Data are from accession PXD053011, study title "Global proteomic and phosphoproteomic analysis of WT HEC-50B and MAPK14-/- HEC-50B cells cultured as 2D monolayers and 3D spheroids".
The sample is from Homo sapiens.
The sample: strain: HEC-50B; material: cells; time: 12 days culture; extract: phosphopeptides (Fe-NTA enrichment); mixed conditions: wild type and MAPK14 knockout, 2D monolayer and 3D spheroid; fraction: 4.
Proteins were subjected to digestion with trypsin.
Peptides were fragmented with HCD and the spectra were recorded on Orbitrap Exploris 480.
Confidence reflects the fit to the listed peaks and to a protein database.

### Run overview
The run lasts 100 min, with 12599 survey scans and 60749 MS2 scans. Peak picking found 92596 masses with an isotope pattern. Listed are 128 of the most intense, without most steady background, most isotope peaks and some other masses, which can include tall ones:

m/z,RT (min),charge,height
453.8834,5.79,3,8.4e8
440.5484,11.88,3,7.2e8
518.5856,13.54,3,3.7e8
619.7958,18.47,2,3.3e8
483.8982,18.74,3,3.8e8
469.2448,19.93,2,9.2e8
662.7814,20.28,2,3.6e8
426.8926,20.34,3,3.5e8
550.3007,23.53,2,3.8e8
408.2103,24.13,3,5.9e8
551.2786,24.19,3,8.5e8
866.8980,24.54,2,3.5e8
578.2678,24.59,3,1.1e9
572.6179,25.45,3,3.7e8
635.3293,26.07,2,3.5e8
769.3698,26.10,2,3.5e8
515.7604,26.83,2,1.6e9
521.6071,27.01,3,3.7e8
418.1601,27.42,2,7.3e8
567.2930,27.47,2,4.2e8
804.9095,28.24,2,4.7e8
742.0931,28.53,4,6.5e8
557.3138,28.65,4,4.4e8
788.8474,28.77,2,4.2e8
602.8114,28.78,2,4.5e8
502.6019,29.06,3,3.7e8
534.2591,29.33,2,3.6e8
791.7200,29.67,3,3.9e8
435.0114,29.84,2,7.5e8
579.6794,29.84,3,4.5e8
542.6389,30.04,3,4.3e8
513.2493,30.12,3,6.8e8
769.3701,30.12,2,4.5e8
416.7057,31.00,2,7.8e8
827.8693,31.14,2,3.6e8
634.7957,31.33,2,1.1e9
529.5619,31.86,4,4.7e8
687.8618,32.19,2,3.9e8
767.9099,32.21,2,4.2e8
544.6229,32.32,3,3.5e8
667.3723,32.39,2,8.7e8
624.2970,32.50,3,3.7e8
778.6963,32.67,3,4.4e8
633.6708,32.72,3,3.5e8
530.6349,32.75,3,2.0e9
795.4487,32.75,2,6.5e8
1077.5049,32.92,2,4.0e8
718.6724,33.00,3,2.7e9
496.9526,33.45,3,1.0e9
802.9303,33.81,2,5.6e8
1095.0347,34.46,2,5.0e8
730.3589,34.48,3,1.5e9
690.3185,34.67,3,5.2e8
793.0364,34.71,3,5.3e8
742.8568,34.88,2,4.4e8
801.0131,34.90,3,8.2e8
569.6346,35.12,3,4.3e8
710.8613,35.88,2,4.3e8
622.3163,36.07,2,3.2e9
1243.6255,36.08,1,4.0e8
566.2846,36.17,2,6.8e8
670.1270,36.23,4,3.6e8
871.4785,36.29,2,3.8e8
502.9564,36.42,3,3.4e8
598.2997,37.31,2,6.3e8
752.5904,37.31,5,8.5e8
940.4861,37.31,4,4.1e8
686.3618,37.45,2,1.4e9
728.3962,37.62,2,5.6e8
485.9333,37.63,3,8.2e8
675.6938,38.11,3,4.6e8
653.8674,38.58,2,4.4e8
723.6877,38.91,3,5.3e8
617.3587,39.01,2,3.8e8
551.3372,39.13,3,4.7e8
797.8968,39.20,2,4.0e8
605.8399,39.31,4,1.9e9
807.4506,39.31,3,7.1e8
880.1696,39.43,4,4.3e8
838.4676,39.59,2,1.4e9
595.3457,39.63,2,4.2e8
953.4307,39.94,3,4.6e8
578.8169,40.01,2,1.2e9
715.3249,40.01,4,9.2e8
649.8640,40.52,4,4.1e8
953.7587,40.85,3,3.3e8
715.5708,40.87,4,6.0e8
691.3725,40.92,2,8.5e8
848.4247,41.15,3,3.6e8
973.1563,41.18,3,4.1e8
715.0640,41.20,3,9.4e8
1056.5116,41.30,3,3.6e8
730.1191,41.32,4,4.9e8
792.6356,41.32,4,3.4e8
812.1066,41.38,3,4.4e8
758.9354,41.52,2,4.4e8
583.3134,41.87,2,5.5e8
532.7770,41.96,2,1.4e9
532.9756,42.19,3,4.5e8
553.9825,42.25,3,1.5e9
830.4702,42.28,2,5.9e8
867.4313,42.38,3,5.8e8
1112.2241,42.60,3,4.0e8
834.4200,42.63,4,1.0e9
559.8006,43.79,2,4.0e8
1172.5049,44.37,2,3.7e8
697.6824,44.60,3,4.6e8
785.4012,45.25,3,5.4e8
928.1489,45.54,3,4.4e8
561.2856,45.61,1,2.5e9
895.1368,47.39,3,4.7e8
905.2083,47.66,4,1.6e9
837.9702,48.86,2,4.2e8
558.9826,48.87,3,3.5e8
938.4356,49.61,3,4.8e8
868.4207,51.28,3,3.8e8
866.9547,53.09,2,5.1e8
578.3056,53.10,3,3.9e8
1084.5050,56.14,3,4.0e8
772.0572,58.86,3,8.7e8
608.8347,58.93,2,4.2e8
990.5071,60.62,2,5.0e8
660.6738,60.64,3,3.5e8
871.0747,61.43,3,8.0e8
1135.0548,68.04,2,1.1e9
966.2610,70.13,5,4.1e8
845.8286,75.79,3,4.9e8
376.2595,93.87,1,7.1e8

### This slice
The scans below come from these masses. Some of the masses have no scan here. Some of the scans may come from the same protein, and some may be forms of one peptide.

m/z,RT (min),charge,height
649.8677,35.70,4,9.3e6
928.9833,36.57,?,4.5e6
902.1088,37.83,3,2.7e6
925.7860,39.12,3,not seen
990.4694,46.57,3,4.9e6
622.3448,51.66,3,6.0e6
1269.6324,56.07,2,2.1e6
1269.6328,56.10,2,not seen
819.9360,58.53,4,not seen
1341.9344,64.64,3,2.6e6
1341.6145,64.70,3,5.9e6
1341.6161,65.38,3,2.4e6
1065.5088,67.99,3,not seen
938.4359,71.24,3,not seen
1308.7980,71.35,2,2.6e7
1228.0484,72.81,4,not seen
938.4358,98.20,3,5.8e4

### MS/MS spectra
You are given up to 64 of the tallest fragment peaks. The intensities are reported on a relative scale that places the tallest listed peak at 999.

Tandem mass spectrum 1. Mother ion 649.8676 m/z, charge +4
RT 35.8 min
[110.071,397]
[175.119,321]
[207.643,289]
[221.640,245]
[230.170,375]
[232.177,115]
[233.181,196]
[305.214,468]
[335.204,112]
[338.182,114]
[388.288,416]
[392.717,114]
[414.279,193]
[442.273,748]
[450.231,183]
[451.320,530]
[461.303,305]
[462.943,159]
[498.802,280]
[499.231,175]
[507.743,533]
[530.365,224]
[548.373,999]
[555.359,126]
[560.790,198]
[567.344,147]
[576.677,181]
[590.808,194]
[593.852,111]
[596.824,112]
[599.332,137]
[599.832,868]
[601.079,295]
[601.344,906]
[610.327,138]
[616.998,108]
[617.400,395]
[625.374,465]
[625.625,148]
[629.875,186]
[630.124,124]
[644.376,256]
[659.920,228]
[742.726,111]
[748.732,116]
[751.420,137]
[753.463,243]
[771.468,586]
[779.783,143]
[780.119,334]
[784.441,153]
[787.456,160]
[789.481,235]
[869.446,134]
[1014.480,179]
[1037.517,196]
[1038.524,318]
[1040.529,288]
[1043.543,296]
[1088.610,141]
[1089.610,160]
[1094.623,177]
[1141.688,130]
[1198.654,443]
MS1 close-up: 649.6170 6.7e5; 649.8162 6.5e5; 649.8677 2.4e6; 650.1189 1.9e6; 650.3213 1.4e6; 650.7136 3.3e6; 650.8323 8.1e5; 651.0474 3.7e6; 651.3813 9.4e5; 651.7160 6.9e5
Matched peaks: y1 = 451.32, y2 = 548.37, y5 = 869.45, b4++ = 498.80, b6 = 1198.65, b6++ = 599.83, b8+++ = 576.68, y2-H2O = 530.37, y3-H3PO4 = 617.40, y5-H3PO4 = 771.47, parent-H3PO4++++ = 625.37, intact tag = 305.21, parent-H3PO4++++ M+1 = 625.63
Peptide call: [TMTpro]-SK[TMTpro]GDSDPK[TMTpro]PGS[Phospho]PK[TMTpro] (99%)

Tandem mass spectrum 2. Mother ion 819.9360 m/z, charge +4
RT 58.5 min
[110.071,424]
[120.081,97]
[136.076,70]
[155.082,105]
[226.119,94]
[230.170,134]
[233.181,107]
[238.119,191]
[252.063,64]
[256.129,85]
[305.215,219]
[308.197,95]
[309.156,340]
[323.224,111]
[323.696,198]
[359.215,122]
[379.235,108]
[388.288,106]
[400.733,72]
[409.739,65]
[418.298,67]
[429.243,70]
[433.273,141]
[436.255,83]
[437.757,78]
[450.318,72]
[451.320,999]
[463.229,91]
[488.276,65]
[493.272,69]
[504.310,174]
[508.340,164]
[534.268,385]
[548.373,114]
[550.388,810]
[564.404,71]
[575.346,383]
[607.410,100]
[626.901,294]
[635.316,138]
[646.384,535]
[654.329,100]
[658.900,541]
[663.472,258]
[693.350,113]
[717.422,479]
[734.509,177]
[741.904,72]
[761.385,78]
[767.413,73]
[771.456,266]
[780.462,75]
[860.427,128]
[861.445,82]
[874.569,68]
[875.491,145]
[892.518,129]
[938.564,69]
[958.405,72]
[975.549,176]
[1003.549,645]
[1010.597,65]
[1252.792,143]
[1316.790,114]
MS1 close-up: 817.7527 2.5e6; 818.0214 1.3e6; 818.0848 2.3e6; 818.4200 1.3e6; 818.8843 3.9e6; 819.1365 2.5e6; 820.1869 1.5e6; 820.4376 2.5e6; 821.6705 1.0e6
Matched peaks: y1 = 451.32, y2 = 550.39, y3 = 663.47, y4 = 734.51, y6 = 938.56, y10 = 1316.79, y10++ = 658.90, y13++ = 771.46, b2 = 433.27, b3 = 504.31, b4 = 575.35, b5 = 646.38, b6 = 717.42, b8 = 875.49, b9 = 1003.55, y6-CH4SO = 874.57, y10-CH4SO = 1252.79, y10-CH4SO++ = 626.90, a9 = 975.55, int PG = 155.08, int QP = 226.12, int PGT-H2O = 238.12, int PGT = 256.13, int PPL = 308.20, int APPL = 379.24, int PPLAG = 436.26, intact tag = 305.22
Peptide call: [TMTpro]-GAAAAATGQPGTAPAGT[Phospho]PGAPPLAGM[Oxidation]AIVK[TMTpro] (55%); alternatively [TMTpro]-GAAAAATGQPGT[Phospho]APAGTPGAPPLAGM[Oxidation]AIVK[TMTpro] (35%)
The fragments leave the site open.

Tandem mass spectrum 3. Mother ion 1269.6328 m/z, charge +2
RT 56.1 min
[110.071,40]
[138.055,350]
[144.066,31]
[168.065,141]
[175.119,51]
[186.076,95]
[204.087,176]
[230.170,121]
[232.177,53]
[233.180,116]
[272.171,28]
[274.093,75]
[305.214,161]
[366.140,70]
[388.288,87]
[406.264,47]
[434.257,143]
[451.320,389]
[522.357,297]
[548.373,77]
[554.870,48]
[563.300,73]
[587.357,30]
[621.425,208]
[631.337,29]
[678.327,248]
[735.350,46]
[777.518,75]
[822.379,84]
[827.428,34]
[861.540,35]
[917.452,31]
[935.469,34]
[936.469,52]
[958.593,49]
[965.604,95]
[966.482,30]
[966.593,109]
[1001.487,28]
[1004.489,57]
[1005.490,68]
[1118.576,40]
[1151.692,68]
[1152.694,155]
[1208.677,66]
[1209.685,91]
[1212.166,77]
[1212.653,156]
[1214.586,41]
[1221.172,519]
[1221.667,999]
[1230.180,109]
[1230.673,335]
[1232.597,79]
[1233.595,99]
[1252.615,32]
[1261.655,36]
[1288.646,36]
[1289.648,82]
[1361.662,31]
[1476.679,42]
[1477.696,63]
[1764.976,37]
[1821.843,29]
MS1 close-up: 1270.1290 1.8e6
Matched peaks: y1 = 451.32, y2 = 522.36, y3 = 621.43, y5 = 777.52, y7 = 965.60, y10 = 1208.68, b1 = 434.26, b2 = 563.30, b3 = 678.33, b4 = 735.35, b5 = 822.38, b6 = 935.47, y6-NH3 = 861.54, b6-H2O = 917.45, b7-H3PO4 = 1004.49, b9-H3PO4 = 1232.60, a1 = 406.26, intact tag = 305.21, b7-H3PO4 M+1 = 1005.49, y10 M+1 = 1209.69, b9-H3PO4 M+1 = 1233.60
Peptide call: [TMTpro]-EEDGSLS[Phospho]LDGADSTGVVAK[TMTpro] (98%)

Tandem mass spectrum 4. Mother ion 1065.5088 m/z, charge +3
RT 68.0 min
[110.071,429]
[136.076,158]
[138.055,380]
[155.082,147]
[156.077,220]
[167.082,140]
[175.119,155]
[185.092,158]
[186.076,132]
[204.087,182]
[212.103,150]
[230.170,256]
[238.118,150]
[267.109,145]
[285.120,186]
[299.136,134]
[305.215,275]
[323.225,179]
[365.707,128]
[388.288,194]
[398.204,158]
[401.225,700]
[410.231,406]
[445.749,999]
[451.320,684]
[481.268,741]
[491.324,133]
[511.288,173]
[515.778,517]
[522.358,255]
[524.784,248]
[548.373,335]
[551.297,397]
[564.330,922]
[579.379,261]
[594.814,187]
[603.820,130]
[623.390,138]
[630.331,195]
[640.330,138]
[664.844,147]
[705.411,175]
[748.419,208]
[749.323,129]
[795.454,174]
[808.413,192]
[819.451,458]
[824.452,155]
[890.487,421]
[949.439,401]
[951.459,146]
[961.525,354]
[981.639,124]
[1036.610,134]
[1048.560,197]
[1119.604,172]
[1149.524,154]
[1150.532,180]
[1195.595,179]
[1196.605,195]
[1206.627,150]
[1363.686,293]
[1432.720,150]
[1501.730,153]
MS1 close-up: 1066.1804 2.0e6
Matched peaks: y1 = 156.08, y2 = 285.12, y3 = 398.20, y4 = 511.29, y5 = 640.33, y7 = 824.45, y12 = 1195.60, y14 = 1363.69, b3 = 564.33, b5 = 748.42, b6 = 819.45, b7 = 890.49, b8 = 961.53, b9 = 1048.56, b10 = 1119.60, b11 = 1206.63, y2-H2O = 267.11, y15-H3PO4 = 1432.72, immonium H = 110.07, intact tag = 305.22, y12 M+1 = 1196.61
Peptide call: [TMTpro]-STAPSAAASASASAAASS[Phospho]PAGGGAEALELLEH (60%); alternatively [TMTpro]-STAPSAAASASAS[Phospho]AAASSPAGGGAEALELLEH (15%); alternatively [TMTpro]-STAPSAAASASASAAAS[Phospho]SPAGGGAEALELLEH (10%); alternatively [TMTpro]-STAPSAAASAS[Phospho]ASAAASSPAGGGAEALELLEH (10%)
The fragments leave the site open.

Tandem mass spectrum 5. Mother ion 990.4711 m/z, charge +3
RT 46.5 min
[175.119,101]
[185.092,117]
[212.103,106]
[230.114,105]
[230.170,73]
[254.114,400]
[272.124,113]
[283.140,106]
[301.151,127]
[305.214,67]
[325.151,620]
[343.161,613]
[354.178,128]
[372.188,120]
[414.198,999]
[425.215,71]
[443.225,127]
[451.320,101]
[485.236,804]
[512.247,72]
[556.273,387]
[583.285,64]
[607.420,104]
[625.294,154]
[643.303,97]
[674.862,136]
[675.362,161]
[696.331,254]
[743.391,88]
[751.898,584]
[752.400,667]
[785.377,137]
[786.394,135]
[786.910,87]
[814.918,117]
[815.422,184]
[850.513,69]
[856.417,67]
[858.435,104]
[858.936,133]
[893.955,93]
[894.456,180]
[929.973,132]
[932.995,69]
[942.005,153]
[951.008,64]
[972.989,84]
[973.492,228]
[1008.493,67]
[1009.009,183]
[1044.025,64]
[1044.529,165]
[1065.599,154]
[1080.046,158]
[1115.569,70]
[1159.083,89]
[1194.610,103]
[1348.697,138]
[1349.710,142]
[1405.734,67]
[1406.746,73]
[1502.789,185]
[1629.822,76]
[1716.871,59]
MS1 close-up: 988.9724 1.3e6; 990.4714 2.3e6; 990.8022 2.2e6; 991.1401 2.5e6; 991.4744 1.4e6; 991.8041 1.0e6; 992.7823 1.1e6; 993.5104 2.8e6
Matched peaks: y1 = 175.12, y2 = 607.42, y5 = 850.51, y8 = 1065.60, y11++ = 674.86, y12 = 1405.73, y13 = 1502.79, y13++ = 751.90, b2 = 185.09, b3 = 272.12, b4 = 343.16, b5 = 414.20, b6 = 485.24, b7 = 556.27, b8 = 643.30, b10 = 785.38, b11 = 856.42, y13-NH3++ = 743.39, y15-H3PO4++ = 814.92, y16-H3PO4++ = 858.44, y17-H3PO4++ = 893.96, y19-H3PO4++ = 972.99, y21-H3PO4++ = 1044.03, b3-H2O = 254.11, b4-H2O = 325.15, b8-H2O = 625.29, b9-H2O = 696.33, int GPG = 212.10, int ASA = 230.11, int ASAA = 301.15, intact tag = 305.21, y11++ M+1 = 675.36, y13++ M+1 = 752.40, y15-H3PO4++ M+1 = 815.42, y16-H3PO4++ M+1 = 858.94, y17-H3PO4++ M+1 = 894.46, y12 M+1 = 1406.75
Peptide call: [Acetyl]-AASAAAASAAAASAASGS[Phospho]PGPGEGSAGGEK[TMTpro]R (95%); alternatively [Acetyl]-AASAAAASAAAASAAS[Phospho]GSPGPGEGSAGGEK[TMTpro]R (5%)
The fragments leave the site open.

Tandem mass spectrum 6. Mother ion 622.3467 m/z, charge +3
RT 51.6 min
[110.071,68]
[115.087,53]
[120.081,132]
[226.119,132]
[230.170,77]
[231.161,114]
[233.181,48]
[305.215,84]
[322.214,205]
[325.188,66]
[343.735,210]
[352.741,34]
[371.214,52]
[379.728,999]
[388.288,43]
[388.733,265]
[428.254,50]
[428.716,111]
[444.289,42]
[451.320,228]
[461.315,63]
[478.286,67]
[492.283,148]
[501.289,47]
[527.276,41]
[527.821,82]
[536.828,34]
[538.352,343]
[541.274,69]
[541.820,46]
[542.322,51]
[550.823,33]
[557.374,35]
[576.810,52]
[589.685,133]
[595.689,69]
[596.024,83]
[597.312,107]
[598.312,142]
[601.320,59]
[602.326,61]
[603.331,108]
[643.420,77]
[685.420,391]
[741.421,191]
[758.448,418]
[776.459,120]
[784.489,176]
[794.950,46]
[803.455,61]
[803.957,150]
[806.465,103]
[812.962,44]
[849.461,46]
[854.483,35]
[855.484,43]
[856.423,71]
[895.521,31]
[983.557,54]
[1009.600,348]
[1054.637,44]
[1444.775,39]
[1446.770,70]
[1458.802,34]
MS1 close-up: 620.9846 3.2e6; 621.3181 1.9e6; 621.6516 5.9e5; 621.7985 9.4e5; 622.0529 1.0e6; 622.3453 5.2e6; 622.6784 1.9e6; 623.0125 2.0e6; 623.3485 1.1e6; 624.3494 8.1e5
Matched peaks: y1 = 451.32, y2 = 538.35, y3 = 685.42, y4 = 784.49, y6 = 1009.60, b1 = 461.32, b1++ = 231.16, b4 = 856.42, b4++ = 428.72, b6++ = 541.27, y5-NH3 = 895.52, b2-NH3 = 557.37, b3-H3PO4 = 643.42, b3-H3PO4++ = 322.21, b4-H3PO4 = 758.45, b4-H3PO4++ = 379.73, b5-H3PO4++ = 428.25, b6-H3PO4 = 983.56, b6-H3PO4++ = 492.28, b7-H3PO4++ = 541.82, parent-H3PO4+++ = 589.69, int PQ = 226.12, int PQV = 325.19, immonium F = 120.08, intact tag = 305.22, b7-H3PO4++ M+1 = 542.32
Peptide call: [TMTpro]-RIS[Phospho]DPQVFSK[TMTpro] (99%)

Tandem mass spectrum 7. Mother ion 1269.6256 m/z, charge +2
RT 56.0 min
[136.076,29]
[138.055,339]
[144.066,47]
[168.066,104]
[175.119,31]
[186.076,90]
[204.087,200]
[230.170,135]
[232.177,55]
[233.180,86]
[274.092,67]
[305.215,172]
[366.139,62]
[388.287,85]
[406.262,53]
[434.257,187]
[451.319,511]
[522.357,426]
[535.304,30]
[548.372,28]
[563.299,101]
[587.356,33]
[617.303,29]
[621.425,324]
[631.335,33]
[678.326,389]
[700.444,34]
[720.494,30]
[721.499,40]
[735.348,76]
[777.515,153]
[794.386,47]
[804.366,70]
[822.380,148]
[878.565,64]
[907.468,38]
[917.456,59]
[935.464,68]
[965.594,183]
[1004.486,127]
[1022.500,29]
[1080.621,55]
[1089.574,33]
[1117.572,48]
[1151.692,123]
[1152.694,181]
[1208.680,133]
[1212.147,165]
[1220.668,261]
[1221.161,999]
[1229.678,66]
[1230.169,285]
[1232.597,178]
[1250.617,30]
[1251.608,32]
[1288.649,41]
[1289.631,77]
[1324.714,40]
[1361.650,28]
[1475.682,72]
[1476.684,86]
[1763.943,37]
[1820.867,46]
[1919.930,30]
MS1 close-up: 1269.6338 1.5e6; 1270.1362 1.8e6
Same precursor as scan 3 and at about the same time. The peaks in common include that scan's b5, b6, y1, y2, y3, y5, y7 and y10.
Matched peaks: y1 = 451.32, y2 = 522.36, y3 = 621.43, y4 = 720.49, y5 = 777.52, y6 = 878.57, y7 = 965.59, y8 = 1080.62, y10 = 1208.68, b1 = 434.26, b2 = 563.30, b3 = 678.33, b4 = 735.35, b5 = 822.38, b6 = 935.46, b5-H2O = 804.37, b6-H2O = 917.46, b7-H3PO4 = 1004.49, b8-H3PO4 = 1117.57, b9-H3PO4 = 1232.60, b12-H3PO4 = 1475.68, a1 = 406.26, a2 = 535.30, a5 = 794.39, a6 = 907.47, intact tag = 305.22, b12-H3PO4 M+1 = 1476.68
Peptide call: [TMTpro]-EEDGSLS[Phospho]LDGADSTGVVAK[TMTpro] (99%)

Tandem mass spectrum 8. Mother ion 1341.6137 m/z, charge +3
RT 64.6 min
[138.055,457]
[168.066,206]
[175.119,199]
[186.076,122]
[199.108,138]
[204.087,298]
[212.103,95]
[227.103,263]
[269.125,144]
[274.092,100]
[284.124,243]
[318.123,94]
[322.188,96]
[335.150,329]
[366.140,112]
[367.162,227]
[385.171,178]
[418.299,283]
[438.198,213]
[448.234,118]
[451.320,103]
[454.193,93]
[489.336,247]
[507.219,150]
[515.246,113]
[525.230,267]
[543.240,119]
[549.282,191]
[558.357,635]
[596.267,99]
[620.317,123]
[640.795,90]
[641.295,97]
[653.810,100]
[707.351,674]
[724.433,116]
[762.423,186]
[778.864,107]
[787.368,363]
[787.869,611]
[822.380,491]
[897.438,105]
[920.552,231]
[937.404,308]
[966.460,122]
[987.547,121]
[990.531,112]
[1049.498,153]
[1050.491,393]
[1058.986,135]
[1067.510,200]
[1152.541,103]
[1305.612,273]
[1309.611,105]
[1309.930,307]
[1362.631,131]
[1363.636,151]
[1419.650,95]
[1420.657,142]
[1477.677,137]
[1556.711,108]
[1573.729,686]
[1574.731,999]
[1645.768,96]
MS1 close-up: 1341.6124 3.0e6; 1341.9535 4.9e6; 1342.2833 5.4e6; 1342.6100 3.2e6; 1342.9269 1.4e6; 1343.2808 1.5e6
Matched peaks: y1 = 175.12, y2 = 335.15, y3 = 448.23, y4 = 549.28, y5 = 620.32, y6 = 707.35, y7 = 822.38, y8 = 937.40, y9 = 1050.49, y12 = 1305.61, y13 = 1362.63, y14 = 1419.65, y16 = 1573.73, y16++ = 787.37, b1 = 418.30, b2 = 489.34, b6 = 897.44, y2-NH3 = 318.12, y11-NH3++ = 596.27, y16-NH3 = 1556.71, b3-H3PO4 = 558.36, b7-H2O = 966.46, b8-H3PO4 = 987.55, b8-H2O = 1067.51, int PE-CO = 199.11, int PGG = 212.10, int PE = 227.10, int PGGG = 269.13, int PEG = 284.12, int PEGT = 385.17, int PEGTSA = 543.24, y16++ M+1 = 787.87, y13 M+1 = 1363.64, y14 M+1 = 1420.66, y16 M+1 = 1574.73
Peptide call: [TMTpro]-LAS[Phospho]PSGSTSS[Phospho]GLEVVAPEGTSAPGGGPGTLDDSATIC[Carbamidomethyl]R (25%); alternatively [TMTpro]-LAS[Phospho]PSGSTSSGLEVVAPEGTS[Phospho]APGGGPGTLDDSATIC[Carbamidomethyl]R (20%); alternatively [TMTpro]-LAS[Phospho]PSGS[Phospho]TSSGLEVVAPEGTSAPGGGPGTLDDSATIC[Carbamidomethyl]R (15%); alternatively [TMTpro]-LAS[Phospho]PSGSTSSGLEVVAPEGT[Phospho]SAPGGGPGTLDDSATIC[Carbamidomethyl]R (10%)
The fragments leave the site open.

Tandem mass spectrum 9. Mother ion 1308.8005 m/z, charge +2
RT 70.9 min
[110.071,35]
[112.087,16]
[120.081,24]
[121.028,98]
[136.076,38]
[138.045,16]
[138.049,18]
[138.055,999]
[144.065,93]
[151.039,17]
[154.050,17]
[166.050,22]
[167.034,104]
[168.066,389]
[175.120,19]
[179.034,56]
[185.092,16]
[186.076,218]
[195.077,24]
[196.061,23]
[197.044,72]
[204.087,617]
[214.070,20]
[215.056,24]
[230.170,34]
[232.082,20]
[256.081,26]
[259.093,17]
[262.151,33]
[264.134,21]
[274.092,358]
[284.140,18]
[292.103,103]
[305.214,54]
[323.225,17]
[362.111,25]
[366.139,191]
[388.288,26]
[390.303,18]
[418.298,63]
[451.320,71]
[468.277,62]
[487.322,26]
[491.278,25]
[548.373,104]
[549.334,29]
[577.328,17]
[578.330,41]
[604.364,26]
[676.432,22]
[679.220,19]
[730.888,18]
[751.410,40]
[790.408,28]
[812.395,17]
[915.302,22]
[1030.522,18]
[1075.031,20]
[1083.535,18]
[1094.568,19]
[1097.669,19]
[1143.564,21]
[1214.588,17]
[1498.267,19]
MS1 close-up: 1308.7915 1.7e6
Matched peaks: no ion series assigned
Peptide call: unidentified

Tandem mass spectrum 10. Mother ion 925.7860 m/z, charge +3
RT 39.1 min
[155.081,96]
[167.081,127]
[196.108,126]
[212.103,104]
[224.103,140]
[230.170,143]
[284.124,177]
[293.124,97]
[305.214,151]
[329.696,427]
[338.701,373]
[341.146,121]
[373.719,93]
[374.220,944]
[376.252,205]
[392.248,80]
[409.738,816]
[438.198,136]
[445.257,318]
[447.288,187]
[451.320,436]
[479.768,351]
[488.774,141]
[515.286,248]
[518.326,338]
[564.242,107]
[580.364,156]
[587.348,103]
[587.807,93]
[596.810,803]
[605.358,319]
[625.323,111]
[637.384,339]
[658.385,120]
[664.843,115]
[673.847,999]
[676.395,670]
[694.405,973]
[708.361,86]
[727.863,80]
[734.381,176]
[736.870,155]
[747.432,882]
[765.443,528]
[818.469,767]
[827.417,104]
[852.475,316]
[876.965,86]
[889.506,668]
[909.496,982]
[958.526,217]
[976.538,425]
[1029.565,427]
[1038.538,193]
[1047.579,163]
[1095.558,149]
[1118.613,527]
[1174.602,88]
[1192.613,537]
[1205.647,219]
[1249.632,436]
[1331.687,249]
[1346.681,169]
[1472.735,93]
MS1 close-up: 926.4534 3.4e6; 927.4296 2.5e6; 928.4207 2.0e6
Matched peaks: y1 = 451.32, y2 = 580.36, y3 = 637.38, y4 = 694.41, y5 = 765.44, y6 = 852.48, y7 = 909.50, y8 = 1038.54, y9 = 1095.56, y10 = 1192.61, y10++ = 596.81, y11 = 1249.63, y11++ = 625.32, y12 = 1346.68, y12++ = 673.85, b1 = 376.25, b2 = 447.29, b3 = 518.33, b4 = 605.36, b5 = 676.40, b6 = 747.43, b7 = 818.47, b8 = 889.51, b9 = 976.54, b10 = 1047.58, b11 = 1118.61, b12 = 1205.65, y4-H2O++ = 338.70, y5-H2O++ = 374.22, y10-H2O = 1174.60, y10-H2O++ = 587.81, y12-H2O++ = 664.84, y13-H3PO4++ = 708.36, y14-H3PO4 = 1472.74, y14-H3PO4++ = 736.87, b4-H2O = 587.35, b5-H2O = 658.39, b9-H2O = 958.53, b10-H2O = 1029.57, b14-H3PO4 = 1331.69, int PG = 155.08, int GPG = 212.10, int PGE = 284.12, int GPGE = 341.15, int PGPGE = 438.20, intact tag = 305.21
Peptide call: [TMTpro]-AAASAAAASAASGS[Phospho]PGPGEGSAGGEK[TMTpro] (98%)

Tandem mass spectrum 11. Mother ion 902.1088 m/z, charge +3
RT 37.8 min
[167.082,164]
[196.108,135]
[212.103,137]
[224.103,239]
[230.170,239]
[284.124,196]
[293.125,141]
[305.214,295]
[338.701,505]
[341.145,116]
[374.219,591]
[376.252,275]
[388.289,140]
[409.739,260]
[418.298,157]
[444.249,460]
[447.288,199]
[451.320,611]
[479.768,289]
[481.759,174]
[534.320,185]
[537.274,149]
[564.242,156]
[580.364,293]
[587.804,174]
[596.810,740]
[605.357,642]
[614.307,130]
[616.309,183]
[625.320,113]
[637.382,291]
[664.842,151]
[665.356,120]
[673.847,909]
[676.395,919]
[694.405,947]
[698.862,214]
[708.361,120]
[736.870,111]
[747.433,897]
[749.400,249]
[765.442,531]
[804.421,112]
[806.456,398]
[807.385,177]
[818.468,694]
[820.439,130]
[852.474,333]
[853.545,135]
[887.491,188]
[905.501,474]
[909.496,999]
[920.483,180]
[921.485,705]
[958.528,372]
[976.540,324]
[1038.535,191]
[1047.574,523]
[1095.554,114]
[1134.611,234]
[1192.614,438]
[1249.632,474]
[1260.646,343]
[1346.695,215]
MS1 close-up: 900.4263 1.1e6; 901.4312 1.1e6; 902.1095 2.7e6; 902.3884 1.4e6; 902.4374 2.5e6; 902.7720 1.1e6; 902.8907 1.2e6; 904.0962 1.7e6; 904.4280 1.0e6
Compared with scan 10, the neutral mass is about 71.03 Da lighter. Recurring here: that scan's y8, y9, y10, y10++, y11, y11++, y12 and y12++. Moved by the same mass: that scan's b4 to 534.32 (b3 here), b5 to 605.36 (b4 here), b6 to 676.40 (b5 here), b7 to 747.43 (b6 here), b8 to 818.47 (b7 here).
Matched peaks: y1 = 451.32, y2 = 580.36, y3 = 637.38, y4 = 694.41, y5 = 765.44, y6 = 852.47, y7 = 909.50, y8 = 1038.54, y9 = 1095.55, y10 = 1192.61, y10++ = 596.81, y11 = 1249.63, y11++ = 625.32, y12 = 1346.70, y12++ = 673.85, b1 = 376.25, b2 = 447.29, b3 = 534.32, b4 = 605.36, b5 = 676.40, b6 = 747.43, b7 = 818.47, b8 = 905.50, b9 = 976.54, b10 = 1047.57, b11 = 1134.61, y4-H2O++ = 338.70, y5-H2O++ = 374.22, y10-H2O++ = 587.80, y12-H2O++ = 664.84, y13-H3PO4++ = 708.36, y14-H3PO4++ = 736.87, b8-H2O = 887.49, b9-H2O = 958.53, b13-H3PO4 = 1260.65, int GPG = 212.10, int PGE = 284.12, int GPGE = 341.15, intact tag = 305.21
Peptide call: [TMTpro]-AASAAAASAASGS[Phospho]PGPGEGSAGGEK[TMTpro] (98%)

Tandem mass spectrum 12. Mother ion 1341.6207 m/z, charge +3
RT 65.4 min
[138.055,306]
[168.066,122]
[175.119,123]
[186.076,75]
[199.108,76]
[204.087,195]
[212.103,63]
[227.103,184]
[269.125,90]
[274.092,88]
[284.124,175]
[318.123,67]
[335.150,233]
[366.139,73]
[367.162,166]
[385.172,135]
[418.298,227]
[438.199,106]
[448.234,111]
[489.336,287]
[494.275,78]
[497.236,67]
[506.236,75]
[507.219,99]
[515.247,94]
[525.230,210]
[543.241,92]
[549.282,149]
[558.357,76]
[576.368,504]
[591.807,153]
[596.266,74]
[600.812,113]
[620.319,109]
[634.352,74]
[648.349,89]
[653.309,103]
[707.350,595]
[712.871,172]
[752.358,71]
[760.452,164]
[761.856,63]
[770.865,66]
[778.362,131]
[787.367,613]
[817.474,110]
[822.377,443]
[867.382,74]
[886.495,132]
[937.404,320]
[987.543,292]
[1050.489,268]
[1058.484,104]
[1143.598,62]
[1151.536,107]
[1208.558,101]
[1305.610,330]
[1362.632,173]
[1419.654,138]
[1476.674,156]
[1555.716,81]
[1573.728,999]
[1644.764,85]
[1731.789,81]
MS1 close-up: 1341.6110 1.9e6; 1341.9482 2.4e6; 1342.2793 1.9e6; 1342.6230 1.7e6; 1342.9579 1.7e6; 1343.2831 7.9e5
Matched peaks: y1 = 175.12, y2 = 335.15, y3 = 448.23, y4 = 549.28, y5 = 620.32, y6 = 707.35, y7 = 822.38, y8 = 937.40, y9 = 1050.49, y10 = 1151.54, y11 = 1208.56, y12 = 1305.61, y12++ = 653.31, y13 = 1362.63, y14 = 1419.65, y15 = 1476.67, y16 = 1573.73, y16++ = 787.37, y17 = 1644.76, y18 = 1731.79, y22++ = 1058.48, b1 = 418.30, b2 = 489.34, b3 = 576.37, b5 = 760.45, b6 = 817.47, y2-NH3 = 318.12, y11-NH3++ = 596.27, y16-H2O = 1555.72, y16-H2O++ = 778.36, b3-H2O = 558.36, b7-H3PO4 = 886.50, b8-H3PO4 = 987.54, int PE-CO = 199.11, int PGG = 212.10, int PE = 227.10, int PGGG = 269.13, int PEG = 284.12, int PEGT = 385.17, int PEGTSA = 543.24
Peptide call: [TMTpro]-LASPSGS[Phospho]TSS[Phospho]GLEVVAPEGTSAPGGGPGTLDDSATIC[Carbamidomethyl]R (45%); alternatively [TMTpro]-LASPSGS[Phospho]TS[Phospho]SGLEVVAPEGTSAPGGGPGTLDDSATIC[Carbamidomethyl]R (35%); alternatively [TMTpro]-LASPSGST[Phospho]SS[Phospho]GLEVVAPEGTSAPGGGPGTLDDSATIC[Carbamidomethyl]R (5%)
The fragments leave the site open.

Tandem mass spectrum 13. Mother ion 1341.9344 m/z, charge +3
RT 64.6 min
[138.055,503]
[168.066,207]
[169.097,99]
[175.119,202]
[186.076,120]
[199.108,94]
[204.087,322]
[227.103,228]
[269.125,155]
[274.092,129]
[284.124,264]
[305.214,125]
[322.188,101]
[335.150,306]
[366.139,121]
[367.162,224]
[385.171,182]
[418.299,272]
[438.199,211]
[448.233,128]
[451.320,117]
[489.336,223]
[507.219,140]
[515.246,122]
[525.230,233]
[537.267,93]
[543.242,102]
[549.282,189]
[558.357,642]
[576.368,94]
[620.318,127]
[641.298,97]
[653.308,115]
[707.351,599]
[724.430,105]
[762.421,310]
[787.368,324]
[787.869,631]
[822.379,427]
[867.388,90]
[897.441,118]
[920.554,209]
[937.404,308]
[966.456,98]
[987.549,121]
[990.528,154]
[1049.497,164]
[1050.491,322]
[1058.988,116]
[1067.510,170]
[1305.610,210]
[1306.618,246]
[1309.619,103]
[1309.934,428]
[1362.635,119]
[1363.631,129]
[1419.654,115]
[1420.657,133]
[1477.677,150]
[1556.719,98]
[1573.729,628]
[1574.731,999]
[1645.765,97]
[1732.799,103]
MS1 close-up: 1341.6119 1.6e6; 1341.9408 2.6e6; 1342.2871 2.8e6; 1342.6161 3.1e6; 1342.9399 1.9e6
Matched peaks: y1 = 175.12, y2 = 335.15, y3 = 448.23, y4 = 549.28, y5 = 620.32, y6 = 707.35, y7 = 822.38, y8 = 937.40, y9 = 1050.49, y12 = 1305.61, y12++ = 653.31, y13 = 1362.64, y14 = 1419.65, y16 = 1573.73, y16++ = 787.37, b1 = 418.30, b2 = 489.34, b6 = 897.44, b3-H3PO4 = 558.36, b7-H2O = 966.46, b8-H3PO4 = 987.55, b8-H2O = 1067.51, int AP = 169.10, int PE-CO = 199.11, int PE = 227.10, int PGGG = 269.13, int PEG = 284.12, int PEGT = 385.17, intact tag = 305.21, y16++ M+1 = 787.87, y12 M+1 = 1306.62, y13 M+1 = 1363.63, y14 M+1 = 1420.66, y16 M+1 = 1574.73
Peptide call: [TMTpro]-LAS[Phospho]PSGSTSSGLEVVAPEGTS[Phospho]APGGGPGTLDDSATIC[Carbamidomethyl]R via the M+1 peak (20%); alternatively [TMTpro]-LAS[Phospho]PSGSTSS[Phospho]GLEVVAPEGTSAPGGGPGTLDDSATIC[Carbamidomethyl]R via the M+1 peak (15%); alternatively [TMTpro]-LAS[Phospho]PSGSTSSGLEVVAPEGT[Phospho]SAPGGGPGTLDDSATIC[Carbamidomethyl]R via the M+1 peak (10%); alternatively [TMTpro]-LAS[Phospho]PSGS[Phospho]TSSGLEVVAPEGTSAPGGGPGTLDDSATIC[Carbamidomethyl]R via the M+1 peak (10%)
The fragments leave the site open.

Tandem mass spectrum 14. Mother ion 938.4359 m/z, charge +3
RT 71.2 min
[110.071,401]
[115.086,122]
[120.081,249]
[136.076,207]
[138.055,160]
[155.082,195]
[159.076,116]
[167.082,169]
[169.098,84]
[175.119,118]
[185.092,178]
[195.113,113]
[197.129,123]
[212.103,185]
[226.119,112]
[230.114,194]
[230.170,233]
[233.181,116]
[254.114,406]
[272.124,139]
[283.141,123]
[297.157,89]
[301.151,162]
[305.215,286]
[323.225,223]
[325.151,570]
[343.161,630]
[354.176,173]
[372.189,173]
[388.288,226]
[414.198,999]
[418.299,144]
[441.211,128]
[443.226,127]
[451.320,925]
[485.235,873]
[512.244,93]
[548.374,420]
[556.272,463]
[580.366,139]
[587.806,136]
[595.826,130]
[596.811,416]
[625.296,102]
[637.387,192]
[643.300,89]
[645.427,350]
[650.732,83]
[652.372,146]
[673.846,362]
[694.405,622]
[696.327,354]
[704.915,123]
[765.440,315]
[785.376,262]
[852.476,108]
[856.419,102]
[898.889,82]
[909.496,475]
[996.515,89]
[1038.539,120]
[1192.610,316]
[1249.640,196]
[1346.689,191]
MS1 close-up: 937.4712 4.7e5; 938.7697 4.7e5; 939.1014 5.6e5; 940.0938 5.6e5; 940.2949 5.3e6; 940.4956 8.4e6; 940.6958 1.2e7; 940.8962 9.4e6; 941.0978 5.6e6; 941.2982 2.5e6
Matched peaks: y1 = 451.32, y2 = 580.37, y3 = 637.39, y4 = 694.41, y5 = 765.44, y6 = 852.48, y7 = 909.50, y8 = 1038.54, y10 = 1192.61, y10++ = 596.81, y11 = 1249.64, y12 = 1346.69, y12++ = 673.85, b2 = 185.09, b3 = 272.12, b4 = 343.16, b5 = 414.20, b6 = 485.24, b7 = 556.27, b8 = 643.30, b10 = 785.38, b11 = 856.42, y10-H2O++ = 587.81, b2-H2O = 167.08, b3-H2O = 254.11, b4-H2O = 325.15, b8-H2O = 625.30, b9-H2O = 696.33, int PG = 155.08, int AS = 159.08, int GPG = 212.10, int ASA = 230.11, int ASAA = 301.15, intact tag = 305.22
Peptide call: [Acetyl]-AASAAAASAAAASAASGS[Phospho]PGPGEGSAGGEK[TMTpro] (45%); alternatively [Acetyl]-AASAAAASAAAAS[Phospho]AASGSPGPGEGSAGGEK[TMTpro] (30%); alternatively [Acetyl]-AASAAAASAAAASAAS[Phospho]GSPGPGEGSAGGEK[TMTpro] (25%)
The fragments leave the site open.

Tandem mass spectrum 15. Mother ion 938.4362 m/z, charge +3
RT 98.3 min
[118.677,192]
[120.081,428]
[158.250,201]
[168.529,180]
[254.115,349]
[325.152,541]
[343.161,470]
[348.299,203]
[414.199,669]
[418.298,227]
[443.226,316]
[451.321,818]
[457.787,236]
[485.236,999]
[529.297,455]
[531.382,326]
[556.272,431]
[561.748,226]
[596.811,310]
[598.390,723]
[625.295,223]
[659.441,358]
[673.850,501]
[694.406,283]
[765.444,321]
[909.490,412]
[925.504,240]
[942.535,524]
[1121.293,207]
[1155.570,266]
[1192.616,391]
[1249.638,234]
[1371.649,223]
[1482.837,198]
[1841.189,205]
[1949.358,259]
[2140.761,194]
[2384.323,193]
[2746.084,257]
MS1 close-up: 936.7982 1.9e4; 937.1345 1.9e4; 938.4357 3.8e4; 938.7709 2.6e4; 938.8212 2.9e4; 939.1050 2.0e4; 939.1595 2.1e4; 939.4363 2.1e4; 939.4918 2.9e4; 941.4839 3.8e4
Matched peaks: y1 = 451.32, y4 = 694.41, y5 = 765.44, y7 = 909.49, y10 = 1192.62, y10++ = 596.81, y11 = 1249.64, y12++ = 673.85, b4 = 343.16, b5 = 414.20, b6 = 485.24, b7 = 556.27, b3-H2O = 254.12, b4-H2O = 325.15, b8-H2O = 625.30
Peptide call: [Acetyl]-AASAAAASAAAASAASGS[Phospho]PGPGEGSAGGEK[TMTpro] (40%); alternatively [Acetyl]-AASAAAASAAAAS[Phospho]AASGSPGPGEGSAGGEK[TMTpro] (25%); alternatively [Acetyl]-AASAAAASAAAASAAS[Phospho]GSPGPGEGSAGGEK[TMTpro] (20%); alternatively [Acetyl]-AASAAAAS[Phospho]AAAASAASGSPGPGEGSAGGEK[TMTpro] (10%)
The fragments leave the site open.

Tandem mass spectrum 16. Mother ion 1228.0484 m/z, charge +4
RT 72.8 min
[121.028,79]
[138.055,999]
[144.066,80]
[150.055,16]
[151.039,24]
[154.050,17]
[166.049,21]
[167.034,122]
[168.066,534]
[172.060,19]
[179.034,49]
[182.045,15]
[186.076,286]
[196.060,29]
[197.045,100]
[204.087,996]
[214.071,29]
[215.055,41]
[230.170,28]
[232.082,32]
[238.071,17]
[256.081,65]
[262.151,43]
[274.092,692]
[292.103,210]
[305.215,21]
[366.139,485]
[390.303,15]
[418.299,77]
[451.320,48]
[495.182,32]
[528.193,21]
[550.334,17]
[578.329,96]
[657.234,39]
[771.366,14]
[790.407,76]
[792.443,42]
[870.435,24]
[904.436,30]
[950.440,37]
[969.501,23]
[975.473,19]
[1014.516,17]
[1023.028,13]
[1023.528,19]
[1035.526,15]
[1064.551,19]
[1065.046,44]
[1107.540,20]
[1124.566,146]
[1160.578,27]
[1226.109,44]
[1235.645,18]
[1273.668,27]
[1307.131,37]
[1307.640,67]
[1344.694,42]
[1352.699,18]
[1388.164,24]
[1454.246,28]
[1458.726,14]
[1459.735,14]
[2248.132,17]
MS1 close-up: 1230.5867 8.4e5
Matched peaks: y1 = 451.32, y4 = 792.44, y6 = 1035.53, y8 = 1235.65, b4 = 771.37, b5 = 870.44, b6 = 969.50, HexNAc fragment = 138.06, HexNAc fragment = 144.07, HexNAc-2H2O = 168.07, HexNAc-H2O = 186.08, HexNAc = 204.09, NeuAc-H2O = 274.09, NeuAc = 292.10, HexHexNAc = 366.14, Hex2HexNAc = 528.19, HexHexNAcNeuAc = 657.23, Y0++ = 1352.70, Y1++ = 1454.25, intact tag = 305.22
Peptide call: [TMTpro]-DGYMVVN[Glycan:HexNAc4Hex5NeuAc2]VSSLSLNEPEDK[TMTpro] (90%)

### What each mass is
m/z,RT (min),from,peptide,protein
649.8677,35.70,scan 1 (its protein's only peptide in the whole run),[TMTpro]-SK[TMTpro]GDSDPK[TMTpro]PGS[Phospho]PK[TMTpro],PHF20 (rests on one peptide)
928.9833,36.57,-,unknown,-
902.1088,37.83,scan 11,[TMTpro]-AASAAAASAASGS[Phospho]PGPGEGSAGGEK[TMTpro],TRIM28
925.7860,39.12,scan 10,[TMTpro]-AAASAAAASAASGS[Phospho]PGPGEGSAGGEK[TMTpro],TRIM28
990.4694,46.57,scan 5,[Acetyl]-AASAAAASAAAASAASGS[Phospho]PGPGEGSAGGEK[TMTpro]R (site uncertain),TRIM28
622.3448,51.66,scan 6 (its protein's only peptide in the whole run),[TMTpro]-RIS[Phospho]DPQVFSK[TMTpro],FILIP1L (rests on one peptide)
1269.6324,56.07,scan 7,[TMTpro]-EEDGSLS[Phospho]LDGADSTGVVAK[TMTpro],TRIM28
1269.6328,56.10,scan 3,[TMTpro]-EEDGSLS[Phospho]LDGADSTGVVAK[TMTpro],TRIM28
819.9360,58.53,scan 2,[TMTpro]-GAAAAATGQPGTAPAGT[Phospho]PGAPPLAGM[Oxidation]AIVK[TMTpro] (site uncertain),TRIM28
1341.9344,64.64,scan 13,[TMTpro]-LAS[Phospho]PSGSTSSGLEVVAPEGTS[Phospho]APGGGPGTLDDSATIC[Carbamidomethyl]R via the M+1 peak (only a guess),"TRIM28, if the peptide is right"
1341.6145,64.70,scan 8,[TMTpro]-LAS[Phospho]PSGSTSS[Phospho]GLEVVAPEGTSAPGGGPGTLDDSATIC[Carbamidomethyl]R (only a guess),"TRIM28, if the peptide is right"
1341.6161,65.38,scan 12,[TMTpro]-LASPSGS[Phospho]TSS[Phospho]GLEVVAPEGTSAPGGGPGTLDDSATIC[Carbamidomethyl]R (site uncertain),TRIM28
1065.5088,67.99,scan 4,[TMTpro]-STAPSAAASASASAAASS[Phospho]PAGGGAEALELLEH (site uncertain),TRIM28
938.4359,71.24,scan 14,[Acetyl]-AASAAAASAAAASAASGS[Phospho]PGPGEGSAGGEK[TMTpro] (site uncertain),TRIM28
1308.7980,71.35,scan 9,unknown,-
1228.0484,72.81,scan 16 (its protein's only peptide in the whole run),[TMTpro]-DGYMVVN[Glycan:HexNAc4Hex5NeuAc2]VSSLSLNEPEDK[TMTpro],GPR107 (rests on one peptide)
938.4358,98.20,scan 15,[Acetyl]-AASAAAASAAAASAASGS[Phospho]PGPGEGSAGGEK[TMTpro] (site uncertain),TRIM28

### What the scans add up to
- Scans 2, 3, 4, 5, 7, 10, 11, 12, 14 and 15: 8 peptides of Transcription intermediary factor 1-beta (TRIM28, Q13263). These scans cover residues 2-64, 525-554, 592-629 and 677-695 of its 835 residues. Scans 8 and 13 may belong here too.